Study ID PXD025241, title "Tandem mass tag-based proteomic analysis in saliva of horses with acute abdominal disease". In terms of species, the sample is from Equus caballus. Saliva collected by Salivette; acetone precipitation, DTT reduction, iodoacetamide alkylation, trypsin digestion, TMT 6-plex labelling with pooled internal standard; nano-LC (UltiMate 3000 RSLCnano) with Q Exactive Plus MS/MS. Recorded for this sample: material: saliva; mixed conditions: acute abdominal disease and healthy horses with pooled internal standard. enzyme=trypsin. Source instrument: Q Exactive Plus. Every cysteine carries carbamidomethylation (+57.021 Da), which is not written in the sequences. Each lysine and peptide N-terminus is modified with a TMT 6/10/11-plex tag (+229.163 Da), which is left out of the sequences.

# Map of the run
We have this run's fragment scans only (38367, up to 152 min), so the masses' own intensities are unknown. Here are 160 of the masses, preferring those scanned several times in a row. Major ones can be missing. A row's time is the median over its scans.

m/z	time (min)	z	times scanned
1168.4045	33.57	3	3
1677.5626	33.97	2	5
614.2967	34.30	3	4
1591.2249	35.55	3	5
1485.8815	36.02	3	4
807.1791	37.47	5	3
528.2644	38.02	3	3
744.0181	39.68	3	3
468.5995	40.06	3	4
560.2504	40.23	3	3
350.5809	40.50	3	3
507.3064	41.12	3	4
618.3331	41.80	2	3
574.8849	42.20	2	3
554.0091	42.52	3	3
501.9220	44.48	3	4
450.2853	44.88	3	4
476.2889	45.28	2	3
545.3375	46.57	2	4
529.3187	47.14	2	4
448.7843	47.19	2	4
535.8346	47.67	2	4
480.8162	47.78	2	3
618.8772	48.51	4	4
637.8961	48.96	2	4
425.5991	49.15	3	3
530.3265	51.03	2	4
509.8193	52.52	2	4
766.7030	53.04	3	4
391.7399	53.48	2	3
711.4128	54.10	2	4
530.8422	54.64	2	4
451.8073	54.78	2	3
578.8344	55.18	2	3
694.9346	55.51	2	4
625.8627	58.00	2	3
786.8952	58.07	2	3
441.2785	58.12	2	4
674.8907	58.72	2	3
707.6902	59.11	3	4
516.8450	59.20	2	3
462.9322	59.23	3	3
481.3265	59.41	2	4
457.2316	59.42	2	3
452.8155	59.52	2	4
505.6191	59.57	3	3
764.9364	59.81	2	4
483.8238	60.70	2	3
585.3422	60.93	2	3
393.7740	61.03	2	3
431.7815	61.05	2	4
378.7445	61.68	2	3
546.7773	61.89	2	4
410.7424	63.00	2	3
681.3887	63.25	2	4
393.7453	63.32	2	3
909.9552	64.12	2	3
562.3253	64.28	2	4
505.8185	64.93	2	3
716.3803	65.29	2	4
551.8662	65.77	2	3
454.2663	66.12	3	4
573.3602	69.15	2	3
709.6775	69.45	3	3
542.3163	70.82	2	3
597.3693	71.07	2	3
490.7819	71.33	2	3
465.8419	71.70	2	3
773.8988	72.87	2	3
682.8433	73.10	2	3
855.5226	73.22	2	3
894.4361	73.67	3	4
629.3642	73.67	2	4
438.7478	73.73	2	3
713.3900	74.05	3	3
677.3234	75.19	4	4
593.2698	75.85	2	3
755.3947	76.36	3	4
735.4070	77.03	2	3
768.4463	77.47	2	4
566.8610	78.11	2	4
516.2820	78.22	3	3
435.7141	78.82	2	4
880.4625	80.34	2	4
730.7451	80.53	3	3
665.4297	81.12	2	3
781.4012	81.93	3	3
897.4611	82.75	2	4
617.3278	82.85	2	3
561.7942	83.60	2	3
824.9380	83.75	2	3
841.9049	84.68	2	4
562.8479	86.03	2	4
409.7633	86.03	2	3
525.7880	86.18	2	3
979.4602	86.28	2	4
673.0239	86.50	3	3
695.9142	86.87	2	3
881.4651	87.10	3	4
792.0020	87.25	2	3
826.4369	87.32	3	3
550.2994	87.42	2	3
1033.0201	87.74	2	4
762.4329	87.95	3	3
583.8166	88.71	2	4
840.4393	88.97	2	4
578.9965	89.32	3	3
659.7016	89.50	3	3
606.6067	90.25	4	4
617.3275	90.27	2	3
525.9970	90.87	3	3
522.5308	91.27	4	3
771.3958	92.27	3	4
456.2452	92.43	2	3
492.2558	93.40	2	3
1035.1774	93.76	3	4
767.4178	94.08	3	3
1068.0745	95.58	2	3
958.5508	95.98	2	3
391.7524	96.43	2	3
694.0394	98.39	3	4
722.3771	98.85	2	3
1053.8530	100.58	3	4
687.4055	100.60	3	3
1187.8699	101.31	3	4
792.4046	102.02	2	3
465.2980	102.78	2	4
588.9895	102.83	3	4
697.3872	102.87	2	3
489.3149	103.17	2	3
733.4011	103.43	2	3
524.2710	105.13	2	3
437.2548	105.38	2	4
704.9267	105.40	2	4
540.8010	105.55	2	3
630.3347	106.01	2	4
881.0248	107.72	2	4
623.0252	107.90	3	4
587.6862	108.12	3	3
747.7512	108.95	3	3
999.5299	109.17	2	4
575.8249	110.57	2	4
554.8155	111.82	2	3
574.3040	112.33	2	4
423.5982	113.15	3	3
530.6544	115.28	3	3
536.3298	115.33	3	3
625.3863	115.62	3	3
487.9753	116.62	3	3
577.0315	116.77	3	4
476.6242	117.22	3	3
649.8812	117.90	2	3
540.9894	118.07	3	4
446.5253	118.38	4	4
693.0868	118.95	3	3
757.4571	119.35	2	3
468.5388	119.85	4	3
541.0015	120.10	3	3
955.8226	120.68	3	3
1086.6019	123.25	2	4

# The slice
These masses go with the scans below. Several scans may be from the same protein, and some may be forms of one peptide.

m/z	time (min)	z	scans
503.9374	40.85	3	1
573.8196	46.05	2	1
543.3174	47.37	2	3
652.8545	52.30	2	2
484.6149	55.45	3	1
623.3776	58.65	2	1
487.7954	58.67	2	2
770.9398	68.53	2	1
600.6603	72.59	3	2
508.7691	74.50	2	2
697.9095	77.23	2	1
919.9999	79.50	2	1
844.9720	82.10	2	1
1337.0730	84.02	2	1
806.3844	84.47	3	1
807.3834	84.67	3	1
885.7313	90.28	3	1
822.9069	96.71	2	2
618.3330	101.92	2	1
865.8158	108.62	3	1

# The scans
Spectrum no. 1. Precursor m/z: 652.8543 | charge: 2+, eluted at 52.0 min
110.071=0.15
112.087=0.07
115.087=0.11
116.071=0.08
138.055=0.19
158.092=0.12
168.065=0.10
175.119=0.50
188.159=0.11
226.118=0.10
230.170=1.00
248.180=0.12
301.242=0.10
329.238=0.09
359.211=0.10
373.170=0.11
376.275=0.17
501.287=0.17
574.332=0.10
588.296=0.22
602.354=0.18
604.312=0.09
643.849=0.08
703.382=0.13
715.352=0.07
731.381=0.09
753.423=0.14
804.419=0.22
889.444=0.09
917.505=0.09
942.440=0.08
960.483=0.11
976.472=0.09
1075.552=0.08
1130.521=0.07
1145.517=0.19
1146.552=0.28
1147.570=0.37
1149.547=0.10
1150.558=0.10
Ion assignments:
175.119 → y1 +R
574.332 → y6
703.382 → y7 +E
804.419 → y8 +T
976.472 → y10 +GD
329.238 → b1 +V
501.287 → b3 +GD
731.381 → b5 +TE
889.444 → b7 +AS
960.483 → b8 +A
158.092 → y1-NH3
301.242 → a1
643.849 → precursor-H2O^2
112.087 → imm(R-NH3)
230.170 → intact tag
Hits: {"VGDTEASAVAR": "99%"}
Source protein: Alpha-1-B glycoprotein (A1BG, F6VJR6)

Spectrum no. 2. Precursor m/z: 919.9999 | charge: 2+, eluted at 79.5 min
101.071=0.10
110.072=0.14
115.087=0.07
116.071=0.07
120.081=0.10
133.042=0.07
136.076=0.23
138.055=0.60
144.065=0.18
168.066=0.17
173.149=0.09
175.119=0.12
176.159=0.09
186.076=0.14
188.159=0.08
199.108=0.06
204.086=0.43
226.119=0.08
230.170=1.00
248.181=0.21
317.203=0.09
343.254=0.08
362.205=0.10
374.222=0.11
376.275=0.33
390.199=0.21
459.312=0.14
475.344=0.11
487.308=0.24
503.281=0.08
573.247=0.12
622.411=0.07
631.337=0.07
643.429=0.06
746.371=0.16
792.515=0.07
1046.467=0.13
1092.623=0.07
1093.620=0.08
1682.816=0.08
Ion assignments:
376.275 → y1 +K
475.344 → y2 +V
622.411 → y3 +F
792.515 → y5 +VA
1092.623 → y9
390.199 → b1 +C
503.281 → b2 +L
746.371 → b4 +EN
1046.467 → b8
362.205 → a1
120.081 → imm(F)
133.042 → imm(C(cam))
230.170 → intact tag
1093.620 → y9+i
Hits: {"CLENGAGDVAFVK with an M+1 precursor": "99%"}
Source protein: Lactotransferrin (LTF, O77811)

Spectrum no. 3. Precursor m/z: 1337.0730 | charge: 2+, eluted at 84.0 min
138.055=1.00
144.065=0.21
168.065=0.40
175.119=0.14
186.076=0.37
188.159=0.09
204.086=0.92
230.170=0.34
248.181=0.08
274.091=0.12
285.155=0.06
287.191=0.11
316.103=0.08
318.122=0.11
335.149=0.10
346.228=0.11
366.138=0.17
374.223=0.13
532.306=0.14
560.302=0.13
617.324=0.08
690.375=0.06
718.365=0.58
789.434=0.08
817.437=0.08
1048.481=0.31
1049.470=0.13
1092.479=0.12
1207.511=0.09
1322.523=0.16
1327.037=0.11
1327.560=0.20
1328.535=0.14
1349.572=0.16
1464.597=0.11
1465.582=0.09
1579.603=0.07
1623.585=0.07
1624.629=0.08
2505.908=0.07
Ion assignments:
175.119 → y1 +R
335.149 → y2 +C
1048.481 → y9
1349.572 → y11 +WD
1464.597 → y12 +D
287.191 → b1 +G
374.223 → b2 +S
560.302 → b3 +W
617.324 → b4 +G
718.365 → b5 +T
817.437 → b6 +V
1092.479 → b8 +CD
1207.511 → b9 +D
318.122 → y2-NH3
346.228 → a2
532.306 → a3
690.375 → a5
1327.560 → precursor-NH3^2
285.155 → int. ANV
230.170 → intact tag
Hits: {"GSWGTVCDDDWDTNDANVVCR with an M+2 precursor": "99%"}
Source protein: Scavenger receptor cysteine-rich domain-containing protein DMBT1 (dmbt1, A0A650AB33)

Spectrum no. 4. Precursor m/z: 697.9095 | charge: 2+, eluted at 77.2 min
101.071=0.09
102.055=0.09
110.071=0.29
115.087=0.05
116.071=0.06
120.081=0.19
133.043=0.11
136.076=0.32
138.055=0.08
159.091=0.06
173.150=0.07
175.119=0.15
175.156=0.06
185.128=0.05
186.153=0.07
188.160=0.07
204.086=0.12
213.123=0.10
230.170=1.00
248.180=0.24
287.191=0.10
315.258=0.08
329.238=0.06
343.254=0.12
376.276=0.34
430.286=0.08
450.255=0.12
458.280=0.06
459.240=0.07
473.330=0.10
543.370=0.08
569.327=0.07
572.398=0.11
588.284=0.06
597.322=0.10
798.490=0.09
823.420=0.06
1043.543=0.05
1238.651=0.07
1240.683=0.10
Ion assignments:
376.276 → y1 +K
572.398 → y3 +PV
798.490 → y5 +PE
287.191 → b1 +G
450.255 → b2 +Y
597.322 → b3 +F
823.420 → b5 +PE
569.327 → a3
102.055 → imm(E)
120.081 → imm(F)
136.076 → imm(Y)
230.170 → intact tag
Hits: {"GYFPEPVK": "95%"}
Source protein: Immunoglobulin gamma 1 heavy chain constant region (IGHC1, Q95M34)

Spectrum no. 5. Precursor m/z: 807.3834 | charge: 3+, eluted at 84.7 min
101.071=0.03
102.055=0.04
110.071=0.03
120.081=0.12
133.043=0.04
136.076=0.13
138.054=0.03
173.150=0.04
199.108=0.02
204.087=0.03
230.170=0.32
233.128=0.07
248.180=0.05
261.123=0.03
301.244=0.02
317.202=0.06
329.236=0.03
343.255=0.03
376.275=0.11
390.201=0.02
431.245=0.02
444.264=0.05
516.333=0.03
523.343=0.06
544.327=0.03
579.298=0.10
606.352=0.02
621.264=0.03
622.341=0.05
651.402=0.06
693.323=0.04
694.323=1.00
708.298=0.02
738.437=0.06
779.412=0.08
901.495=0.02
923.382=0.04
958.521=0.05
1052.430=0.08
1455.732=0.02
Ion assignments:
376.275 → y1 +K
523.343 → y2 +F
651.402 → y4 +GA
738.437 → y5 +S
901.495 → y6 +Y
958.521 → y7 +G
390.201 → b1 +C
621.264 → b3 +AC
708.298 → b4 +S
923.382 → b6 +SQ
1052.430 → b7 +E
101.071 → imm(Q)
102.055 → imm(E)
120.081 → imm(F)
133.043 → imm(C(cam))
136.076 → imm(Y)
230.170 → intact tag
Hits: {"CACSSQEPYFGYSGAFK with an M+3 precursor": "99%"}
Source protein: Lactotransferrin (LTF, O77811)

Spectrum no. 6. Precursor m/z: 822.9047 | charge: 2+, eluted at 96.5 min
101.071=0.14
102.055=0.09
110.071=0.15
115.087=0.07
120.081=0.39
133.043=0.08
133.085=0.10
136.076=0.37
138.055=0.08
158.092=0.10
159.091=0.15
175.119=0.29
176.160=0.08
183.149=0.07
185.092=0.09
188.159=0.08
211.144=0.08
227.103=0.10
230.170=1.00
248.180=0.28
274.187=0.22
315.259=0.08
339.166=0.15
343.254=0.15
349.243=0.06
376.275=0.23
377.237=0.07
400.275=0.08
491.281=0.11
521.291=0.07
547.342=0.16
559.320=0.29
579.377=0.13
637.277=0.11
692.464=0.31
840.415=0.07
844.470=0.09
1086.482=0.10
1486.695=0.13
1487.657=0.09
Ion assignments:
175.119 → y1 +R
274.187 → y2 +V
559.320 → y5 +GVE
377.237 → b1 +F
491.281 → b2 +N
840.415 → b4 +WY
1086.482 → b6 +MD
158.092 → y1-NH3
349.243 → a1
102.055 → imm(E)
120.081 → imm(F)
136.076 → imm(Y)
159.091 → imm(W)
230.170 → intact tag
Hits: {"FNWYMDGVEVR": "99%"}
Source protein: Immunoglobulin gamma 1 heavy chain constant region (IGHC1, Q95M34)

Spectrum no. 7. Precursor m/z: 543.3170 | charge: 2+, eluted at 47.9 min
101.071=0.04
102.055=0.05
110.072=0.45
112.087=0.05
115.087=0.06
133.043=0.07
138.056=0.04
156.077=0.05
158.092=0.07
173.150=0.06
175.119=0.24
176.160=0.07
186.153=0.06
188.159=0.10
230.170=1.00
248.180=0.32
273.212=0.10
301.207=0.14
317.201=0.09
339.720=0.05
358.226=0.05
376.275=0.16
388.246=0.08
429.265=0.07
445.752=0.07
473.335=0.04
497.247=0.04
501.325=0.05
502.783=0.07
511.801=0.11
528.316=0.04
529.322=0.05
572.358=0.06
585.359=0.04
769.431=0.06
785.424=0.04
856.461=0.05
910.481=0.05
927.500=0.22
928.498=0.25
Ion assignments:
175.119 → y1 +R
785.424 → y8
301.207 → b1 +A
501.325 → b3 +LS
572.358 → b4 +A
158.092 → y1-NH3
497.247 → y5-NH3
273.212 → a1
112.087 → imm(R-NH3)
230.170 → intact tag
Hits: {"ALSAPGNAR": "98%"}
Source protein: Scavenger receptor cysteine-rich domain-containing protein DMBT1 (dmbt1, A0A650AB33)

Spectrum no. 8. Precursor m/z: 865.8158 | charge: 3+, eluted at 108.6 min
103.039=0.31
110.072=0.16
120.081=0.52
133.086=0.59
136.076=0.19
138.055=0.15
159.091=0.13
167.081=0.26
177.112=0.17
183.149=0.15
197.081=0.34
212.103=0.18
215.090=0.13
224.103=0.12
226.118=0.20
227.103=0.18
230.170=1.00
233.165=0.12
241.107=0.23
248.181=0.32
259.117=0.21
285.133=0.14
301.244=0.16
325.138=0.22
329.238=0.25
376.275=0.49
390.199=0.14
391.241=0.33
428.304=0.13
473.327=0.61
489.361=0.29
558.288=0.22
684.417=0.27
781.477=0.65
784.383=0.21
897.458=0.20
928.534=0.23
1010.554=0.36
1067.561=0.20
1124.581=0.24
Ion assignments:
376.275 → y1 +K
473.327 → y2 +P
684.417 → y4 +PN
781.477 → y5 +P
391.241 → y5^2
928.534 → y6 +F
390.199 → b1 +C
558.288 → b3 +PA
784.383 → b5 +PE
897.458 → b6 +L
1010.554 → b7 +L
1067.561 → b8 +G
1124.581 → b9 +G
212.103 → int. PN
227.103 → int. PE
120.081 → imm(F)
230.170 → intact tag
Hits: {"CPAPELLGGPSVFIFPPNPK": "99%"}
Source protein: Immunoglobulin gamma 1 heavy chain constant region (IGHC1, Q95M34)

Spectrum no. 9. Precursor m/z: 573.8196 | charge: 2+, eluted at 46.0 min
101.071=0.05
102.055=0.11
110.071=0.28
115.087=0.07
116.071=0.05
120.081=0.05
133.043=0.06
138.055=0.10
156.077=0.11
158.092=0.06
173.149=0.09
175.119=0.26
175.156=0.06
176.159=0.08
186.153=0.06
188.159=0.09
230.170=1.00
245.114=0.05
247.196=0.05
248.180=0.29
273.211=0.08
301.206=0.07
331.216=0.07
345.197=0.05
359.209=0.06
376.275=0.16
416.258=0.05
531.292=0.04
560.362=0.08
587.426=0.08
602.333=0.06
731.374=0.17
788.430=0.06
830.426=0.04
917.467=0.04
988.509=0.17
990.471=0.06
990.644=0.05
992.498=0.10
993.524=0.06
Ion assignments:
175.119 → y1 +R
416.258 → y4 +VAA
788.430 → y8
359.209 → b1 +E
531.292 → b3 +TA
602.333 → b4 +A
731.374 → b5 +E
158.092 → y1-NH3
331.216 → a1
102.055 → imm(E)
230.170 → intact tag
Hits: {"ETAAEVAAR": "99%"}
Source protein: Lactotransferrin (LTF, O77811)

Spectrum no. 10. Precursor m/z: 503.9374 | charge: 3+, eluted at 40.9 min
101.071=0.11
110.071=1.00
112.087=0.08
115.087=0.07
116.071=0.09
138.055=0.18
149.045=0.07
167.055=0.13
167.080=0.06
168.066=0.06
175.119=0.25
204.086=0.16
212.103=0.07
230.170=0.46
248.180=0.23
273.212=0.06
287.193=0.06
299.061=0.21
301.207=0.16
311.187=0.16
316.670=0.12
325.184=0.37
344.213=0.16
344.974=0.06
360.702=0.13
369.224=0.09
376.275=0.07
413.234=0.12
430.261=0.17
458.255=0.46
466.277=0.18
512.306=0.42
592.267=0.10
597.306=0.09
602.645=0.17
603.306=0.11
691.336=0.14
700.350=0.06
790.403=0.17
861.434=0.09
Ion assignments:
175.119 → y1 +R
592.267 → y5
691.336 → y6 +V
790.403 → y7 +V
861.434 → y8 +A
301.207 → b1 +A
512.306 → b3 +PN
325.184 → b4^2 +H
360.702 → b5^2 +A
316.670 → b4-NH3^2
273.212 → a1
212.103 → int. PN
101.071 → imm(Q)
110.071 → imm(H)
112.087 → imm(R-NH3)
230.170 → intact tag
Hits: {"APNHAVVSQSDR": "99%"}
Source protein: Lactotransferrin (LTF, O77811)

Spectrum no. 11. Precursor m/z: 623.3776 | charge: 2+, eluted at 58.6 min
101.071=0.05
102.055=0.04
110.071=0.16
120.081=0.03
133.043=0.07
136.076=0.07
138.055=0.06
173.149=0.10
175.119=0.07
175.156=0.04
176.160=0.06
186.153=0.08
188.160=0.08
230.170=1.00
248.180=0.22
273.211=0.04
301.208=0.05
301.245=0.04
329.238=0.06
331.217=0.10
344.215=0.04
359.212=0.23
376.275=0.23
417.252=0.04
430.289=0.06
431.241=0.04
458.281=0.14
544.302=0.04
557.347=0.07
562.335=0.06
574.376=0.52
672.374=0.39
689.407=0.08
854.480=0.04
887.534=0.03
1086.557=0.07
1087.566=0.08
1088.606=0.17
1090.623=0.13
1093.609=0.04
Ion assignments:
376.275 → y1 +K
574.376 → y3 +PT
689.407 → y4 +D
887.534 → y6 +VV
359.212 → b1 +E
458.281 → b2 +V
557.347 → b3 +V
672.374 → b4 +D
331.217 → a1
430.289 → a2
102.055 → imm(E)
230.170 → intact tag
Hits: {"EVVDPTK": "95%"}
Source protein: Alpha-2-HS-glycoprotein (AHSG, P12763, Bos taurus), a common contaminant

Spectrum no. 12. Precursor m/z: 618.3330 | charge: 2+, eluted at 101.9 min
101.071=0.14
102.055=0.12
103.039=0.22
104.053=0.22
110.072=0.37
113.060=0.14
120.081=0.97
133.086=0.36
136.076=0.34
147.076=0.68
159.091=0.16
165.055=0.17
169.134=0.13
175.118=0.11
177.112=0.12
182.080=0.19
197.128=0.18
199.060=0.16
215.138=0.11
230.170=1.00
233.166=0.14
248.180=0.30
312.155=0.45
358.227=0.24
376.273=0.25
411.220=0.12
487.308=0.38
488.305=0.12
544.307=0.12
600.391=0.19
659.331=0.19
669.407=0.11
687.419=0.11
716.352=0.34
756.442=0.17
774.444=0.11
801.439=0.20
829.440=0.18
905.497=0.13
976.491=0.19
Ion assignments: nothing assigned
Hits: none found

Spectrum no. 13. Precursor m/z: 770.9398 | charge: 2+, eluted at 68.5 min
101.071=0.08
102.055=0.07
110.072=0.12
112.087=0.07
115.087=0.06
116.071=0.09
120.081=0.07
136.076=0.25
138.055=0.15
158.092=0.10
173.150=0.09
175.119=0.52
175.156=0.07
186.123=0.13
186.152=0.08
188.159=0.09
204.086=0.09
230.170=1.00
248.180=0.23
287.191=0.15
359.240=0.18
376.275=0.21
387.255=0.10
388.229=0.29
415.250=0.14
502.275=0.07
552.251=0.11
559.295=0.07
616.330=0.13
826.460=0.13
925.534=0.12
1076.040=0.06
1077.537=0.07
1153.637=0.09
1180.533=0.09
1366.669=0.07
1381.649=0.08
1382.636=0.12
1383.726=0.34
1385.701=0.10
Ion assignments:
175.119 → y1 +R
388.229 → y3 +NV
287.191 → b1 +G
415.250 → b2 +Q
559.295 → b4 +GS
616.330 → b5 +G
826.460 → b7 +PI
925.534 → b8 +V
1153.637 → b10 +LD
158.092 → y1-NH3
387.255 → a2
101.071 → imm(Q)
112.087 → imm(R-NH3)
230.170 → intact tag
Hits: {"GQGSGPIVLDNVR": "99%"}
Source protein: Scavenger receptor cysteine-rich domain-containing protein DMBT1 (dmbt1, A0A650AB33)

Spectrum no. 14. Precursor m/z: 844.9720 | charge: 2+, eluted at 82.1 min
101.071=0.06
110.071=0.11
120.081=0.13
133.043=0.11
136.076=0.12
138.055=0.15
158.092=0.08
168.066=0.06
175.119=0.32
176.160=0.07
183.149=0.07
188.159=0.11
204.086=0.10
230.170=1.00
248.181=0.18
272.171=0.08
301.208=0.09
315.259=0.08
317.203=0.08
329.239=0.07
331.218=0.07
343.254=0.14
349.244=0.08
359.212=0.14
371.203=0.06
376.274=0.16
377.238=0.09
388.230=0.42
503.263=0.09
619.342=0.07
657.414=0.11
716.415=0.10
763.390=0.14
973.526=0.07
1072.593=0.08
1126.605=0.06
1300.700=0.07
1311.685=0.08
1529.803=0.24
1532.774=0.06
Ion assignments:
175.119 → y1 +R
388.230 → y3 +NV
503.263 → y4 +D
1126.605 → y11
1311.685 → y13 +GQ
377.238 → b1 +F
619.342 → b4 +GQG
763.390 → b6 +SG
973.526 → b8 +PI
1072.593 → b9 +V
1300.700 → b11 +LD
158.092 → y1-NH3
371.203 → y3-NH3
349.244 → a1
101.071 → imm(Q)
120.081 → imm(F)
230.170 → intact tag
Hits: {"FGQGSGPIVLDNVR with an M+1 precursor": "99%"}
Source protein: Scavenger receptor cysteine-rich domain-containing protein DMBT1 (dmbt1, A0A650AB33)

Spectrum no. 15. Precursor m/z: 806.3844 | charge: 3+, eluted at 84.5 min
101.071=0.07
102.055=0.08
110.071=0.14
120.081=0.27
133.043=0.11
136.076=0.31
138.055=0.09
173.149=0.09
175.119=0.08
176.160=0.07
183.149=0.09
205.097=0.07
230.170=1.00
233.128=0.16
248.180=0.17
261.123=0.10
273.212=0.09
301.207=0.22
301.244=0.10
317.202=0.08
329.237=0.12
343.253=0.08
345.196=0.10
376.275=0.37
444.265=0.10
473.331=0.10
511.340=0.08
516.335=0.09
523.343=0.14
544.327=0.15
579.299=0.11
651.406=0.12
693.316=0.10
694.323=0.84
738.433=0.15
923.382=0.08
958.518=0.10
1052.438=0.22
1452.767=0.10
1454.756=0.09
Ion assignments:
376.275 → y1 +K
523.343 → y2 +F
651.406 → y4 +GA
738.433 → y5 +S
958.518 → y7 +GY
923.382 → b6
1052.438 → b7 +E
101.071 → imm(Q)
102.055 → imm(E)
120.081 → imm(F)
133.043 → imm(C(cam))
136.076 → imm(Y)
230.170 → intact tag
Hits: {"CACSSQEPYFGYSGAFK": "90%"}
Source protein: Lactotransferrin (LTF, O77811)

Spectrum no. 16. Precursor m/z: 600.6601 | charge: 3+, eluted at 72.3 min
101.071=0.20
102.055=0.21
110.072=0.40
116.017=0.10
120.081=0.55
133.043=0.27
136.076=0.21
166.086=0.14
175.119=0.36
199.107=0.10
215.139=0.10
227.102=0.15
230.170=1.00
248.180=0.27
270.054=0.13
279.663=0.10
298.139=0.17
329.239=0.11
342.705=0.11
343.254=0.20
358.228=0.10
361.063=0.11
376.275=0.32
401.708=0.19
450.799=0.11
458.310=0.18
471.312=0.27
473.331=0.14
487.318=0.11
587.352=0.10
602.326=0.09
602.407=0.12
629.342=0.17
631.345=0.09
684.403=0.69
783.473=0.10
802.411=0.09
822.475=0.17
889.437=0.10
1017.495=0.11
Ion assignments:
175.119 → y1 +R
329.239 → b1 +V
602.326 → b4 +GDT
802.411 → b6 +EA
889.437 → b7 +S
101.071 → imm(Q)
102.055 → imm(E)
110.072 → imm(H)
230.170 → intact tag
Hits: {"VGDTEASAVARAQHR with an M+3 precursor": "75%"}
Source protein: Alpha-1-B glycoprotein (A1BG, F6VJR6), if the peptide is right

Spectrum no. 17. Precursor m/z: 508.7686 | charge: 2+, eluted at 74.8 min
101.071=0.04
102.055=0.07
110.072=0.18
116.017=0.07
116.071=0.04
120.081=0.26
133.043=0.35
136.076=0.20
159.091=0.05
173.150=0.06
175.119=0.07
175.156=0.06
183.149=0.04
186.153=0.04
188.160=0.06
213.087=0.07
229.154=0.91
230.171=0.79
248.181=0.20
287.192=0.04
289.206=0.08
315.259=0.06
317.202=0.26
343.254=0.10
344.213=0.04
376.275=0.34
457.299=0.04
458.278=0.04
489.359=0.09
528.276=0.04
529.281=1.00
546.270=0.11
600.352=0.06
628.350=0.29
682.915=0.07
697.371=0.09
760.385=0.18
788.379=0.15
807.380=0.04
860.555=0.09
Ion assignments:
229.154 → y2 +PL
317.202 → b1 +S
529.281 → b3 +PD
628.350 → b4 +V
788.379 → b5 +C
289.206 → a1
600.352 → a4
760.385 → a5
133.043 → imm(C(cam))
230.171 → intact tag
Hits: {"SPDVCPL": "85%"}
Source protein: Mucin 5AC, oligomeric mucus/gel-forming (A0A9L0RAU9)

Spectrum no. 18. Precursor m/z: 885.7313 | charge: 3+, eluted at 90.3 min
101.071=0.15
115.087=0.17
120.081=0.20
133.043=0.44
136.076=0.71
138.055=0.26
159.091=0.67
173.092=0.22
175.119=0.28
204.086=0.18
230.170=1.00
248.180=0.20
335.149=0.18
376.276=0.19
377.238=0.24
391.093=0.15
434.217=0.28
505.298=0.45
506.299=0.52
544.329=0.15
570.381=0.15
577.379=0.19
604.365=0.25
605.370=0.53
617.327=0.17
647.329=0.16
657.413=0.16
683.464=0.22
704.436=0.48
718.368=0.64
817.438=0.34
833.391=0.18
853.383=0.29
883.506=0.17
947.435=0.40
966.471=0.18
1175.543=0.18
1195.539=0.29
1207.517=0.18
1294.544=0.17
Ion assignments:
175.119 → y1 +R
335.149 → y2 +C
434.217 → y3 +V
647.329 → y5 +NV
833.391 → y7 +DA
947.435 → y8 +N
1175.543 → y10 +DI
617.327 → b4
718.368 → b5 +T
817.438 → b6 +V
1207.517 → b9 +CDD
1294.544 → b10 +S
391.093 → int. CDD
133.043 → imm(C(cam))
159.091 → imm(W)
230.170 → intact tag
Hits: {"GSWGTVCDDSWDINDANVVCR": "99%"}
Source protein: Scavenger receptor cysteine-rich domain-containing protein DMBT1 (dmbt1, A0A650AB33)

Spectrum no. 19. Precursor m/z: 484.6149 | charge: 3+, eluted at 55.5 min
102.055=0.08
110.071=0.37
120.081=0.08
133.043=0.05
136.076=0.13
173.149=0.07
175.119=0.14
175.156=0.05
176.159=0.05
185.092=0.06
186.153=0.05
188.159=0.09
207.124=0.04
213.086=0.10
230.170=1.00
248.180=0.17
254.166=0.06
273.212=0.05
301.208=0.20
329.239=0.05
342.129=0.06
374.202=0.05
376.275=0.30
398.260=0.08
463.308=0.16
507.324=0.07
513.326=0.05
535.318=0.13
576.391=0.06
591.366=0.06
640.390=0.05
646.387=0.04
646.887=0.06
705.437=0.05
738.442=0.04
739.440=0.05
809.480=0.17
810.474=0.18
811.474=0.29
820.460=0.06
Ion assignments:
376.275 → y1 +K
463.308 → y2 +S
576.391 → y3 +L
705.437 → y4 +E
820.460 → y5 +D
301.208 → b1 +A
398.260 → b2 +P
535.318 → b3 +H
374.202 → b5^2 +PD
273.212 → a1
507.324 → a3
342.129 → int. PDE
102.055 → imm(E)
110.071 → imm(H)
230.170 → intact tag
Hits: {"APHPDELSK": "99%"}
Source protein: Immunoglobulin gamma 1 heavy chain constant region (IGHC1, Q95M34)

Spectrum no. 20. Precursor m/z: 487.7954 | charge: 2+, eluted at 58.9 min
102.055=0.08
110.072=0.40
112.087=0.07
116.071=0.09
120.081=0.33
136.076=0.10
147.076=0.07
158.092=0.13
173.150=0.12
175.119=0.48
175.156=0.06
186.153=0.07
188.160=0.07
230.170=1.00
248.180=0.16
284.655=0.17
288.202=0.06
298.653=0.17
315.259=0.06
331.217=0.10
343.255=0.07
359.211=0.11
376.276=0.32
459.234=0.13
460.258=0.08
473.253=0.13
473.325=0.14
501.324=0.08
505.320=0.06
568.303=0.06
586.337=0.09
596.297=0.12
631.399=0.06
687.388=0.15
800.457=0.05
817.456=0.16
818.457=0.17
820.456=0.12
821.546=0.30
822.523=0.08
Ion assignments:
175.119 → y1 +R
288.202 → y2 +L
359.211 → b1 +E
687.388 → b5
158.092 → y1-NH3
331.217 → a1
102.055 → imm(E)
112.087 → imm(R-NH3)
230.170 → intact tag
Hits: {"ESGLALR": "90%"}
Source protein: Scavenger receptor cysteine-rich domain-containing protein DMBT1 (dmbt1, A0A650AB33)

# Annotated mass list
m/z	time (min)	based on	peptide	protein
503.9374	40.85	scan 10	APNHAVVSQSDR	LTF
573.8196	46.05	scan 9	ETAAEVAAR	LTF
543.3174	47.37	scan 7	ALSAPGNAR	dmbt1
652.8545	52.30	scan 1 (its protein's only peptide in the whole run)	VGDTEASAVAR	A1BG (rests on one peptide)
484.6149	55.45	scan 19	APHPDELSK	IGHC1
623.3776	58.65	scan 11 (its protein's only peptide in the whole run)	EVVDPTK	AHSG of Bos taurus, a contaminant (rests on one peptide)
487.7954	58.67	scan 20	ESGLALR	dmbt1
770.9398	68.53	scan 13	GQGSGPIVLDNVR	dmbt1
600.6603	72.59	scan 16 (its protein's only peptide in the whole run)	VGDTEASAVARAQHR with an M+3 precursor (uncertain)	A1BG, if the peptide is right (rests on one peptide)
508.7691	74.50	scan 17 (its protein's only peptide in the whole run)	SPDVCPL	Mucin 5AC, oligomeric mucus/gel-forming (A0A9L0RAU9) (rests on one peptide)
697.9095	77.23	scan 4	GYFPEPVK	IGHC1
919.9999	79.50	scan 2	CLENGAGDVAFVK with an M+1 precursor	LTF
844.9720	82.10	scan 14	FGQGSGPIVLDNVR with an M+1 precursor	dmbt1
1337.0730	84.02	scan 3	GSWGTVCDDDWDTNDANVVCR with an M+2 precursor	dmbt1
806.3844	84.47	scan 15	CACSSQEPYFGYSGAFK	LTF
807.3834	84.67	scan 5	CACSSQEPYFGYSGAFK with an M+3 precursor	LTF
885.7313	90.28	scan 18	GSWGTVCDDSWDINDANVVCR	dmbt1
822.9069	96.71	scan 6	FNWYMDGVEVR	IGHC1
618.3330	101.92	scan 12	not assigned	-
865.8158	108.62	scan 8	CPAPELLGGPSVFIFPPNPK	IGHC1

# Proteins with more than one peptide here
- Scans 2, 5, 9, 10 and 15: 4 peptides of Lactotransferrin (LTF, O77811). These scans cover residues 187-216, 339-347 and 598-609 of its 695 residues.
- Scans 3, 7, 13, 14, 18 and 20: 6 peptides of Scavenger receptor cysteine-rich domain-containing protein DMBT1 (dmbt1, A0A650AB33). These scans cover residues 46-52, 70-90, 97-105, 198-218 and 234-247 of its 1324 residues.
- Scans 4, 6, 8 and 19: 4 peptides of Immunoglobulin gamma 1 heavy chain constant region (IGHC1, Q95M34). These scans cover residues 31-38, 117-136, 163-173 and 240-248 of its 337 residues.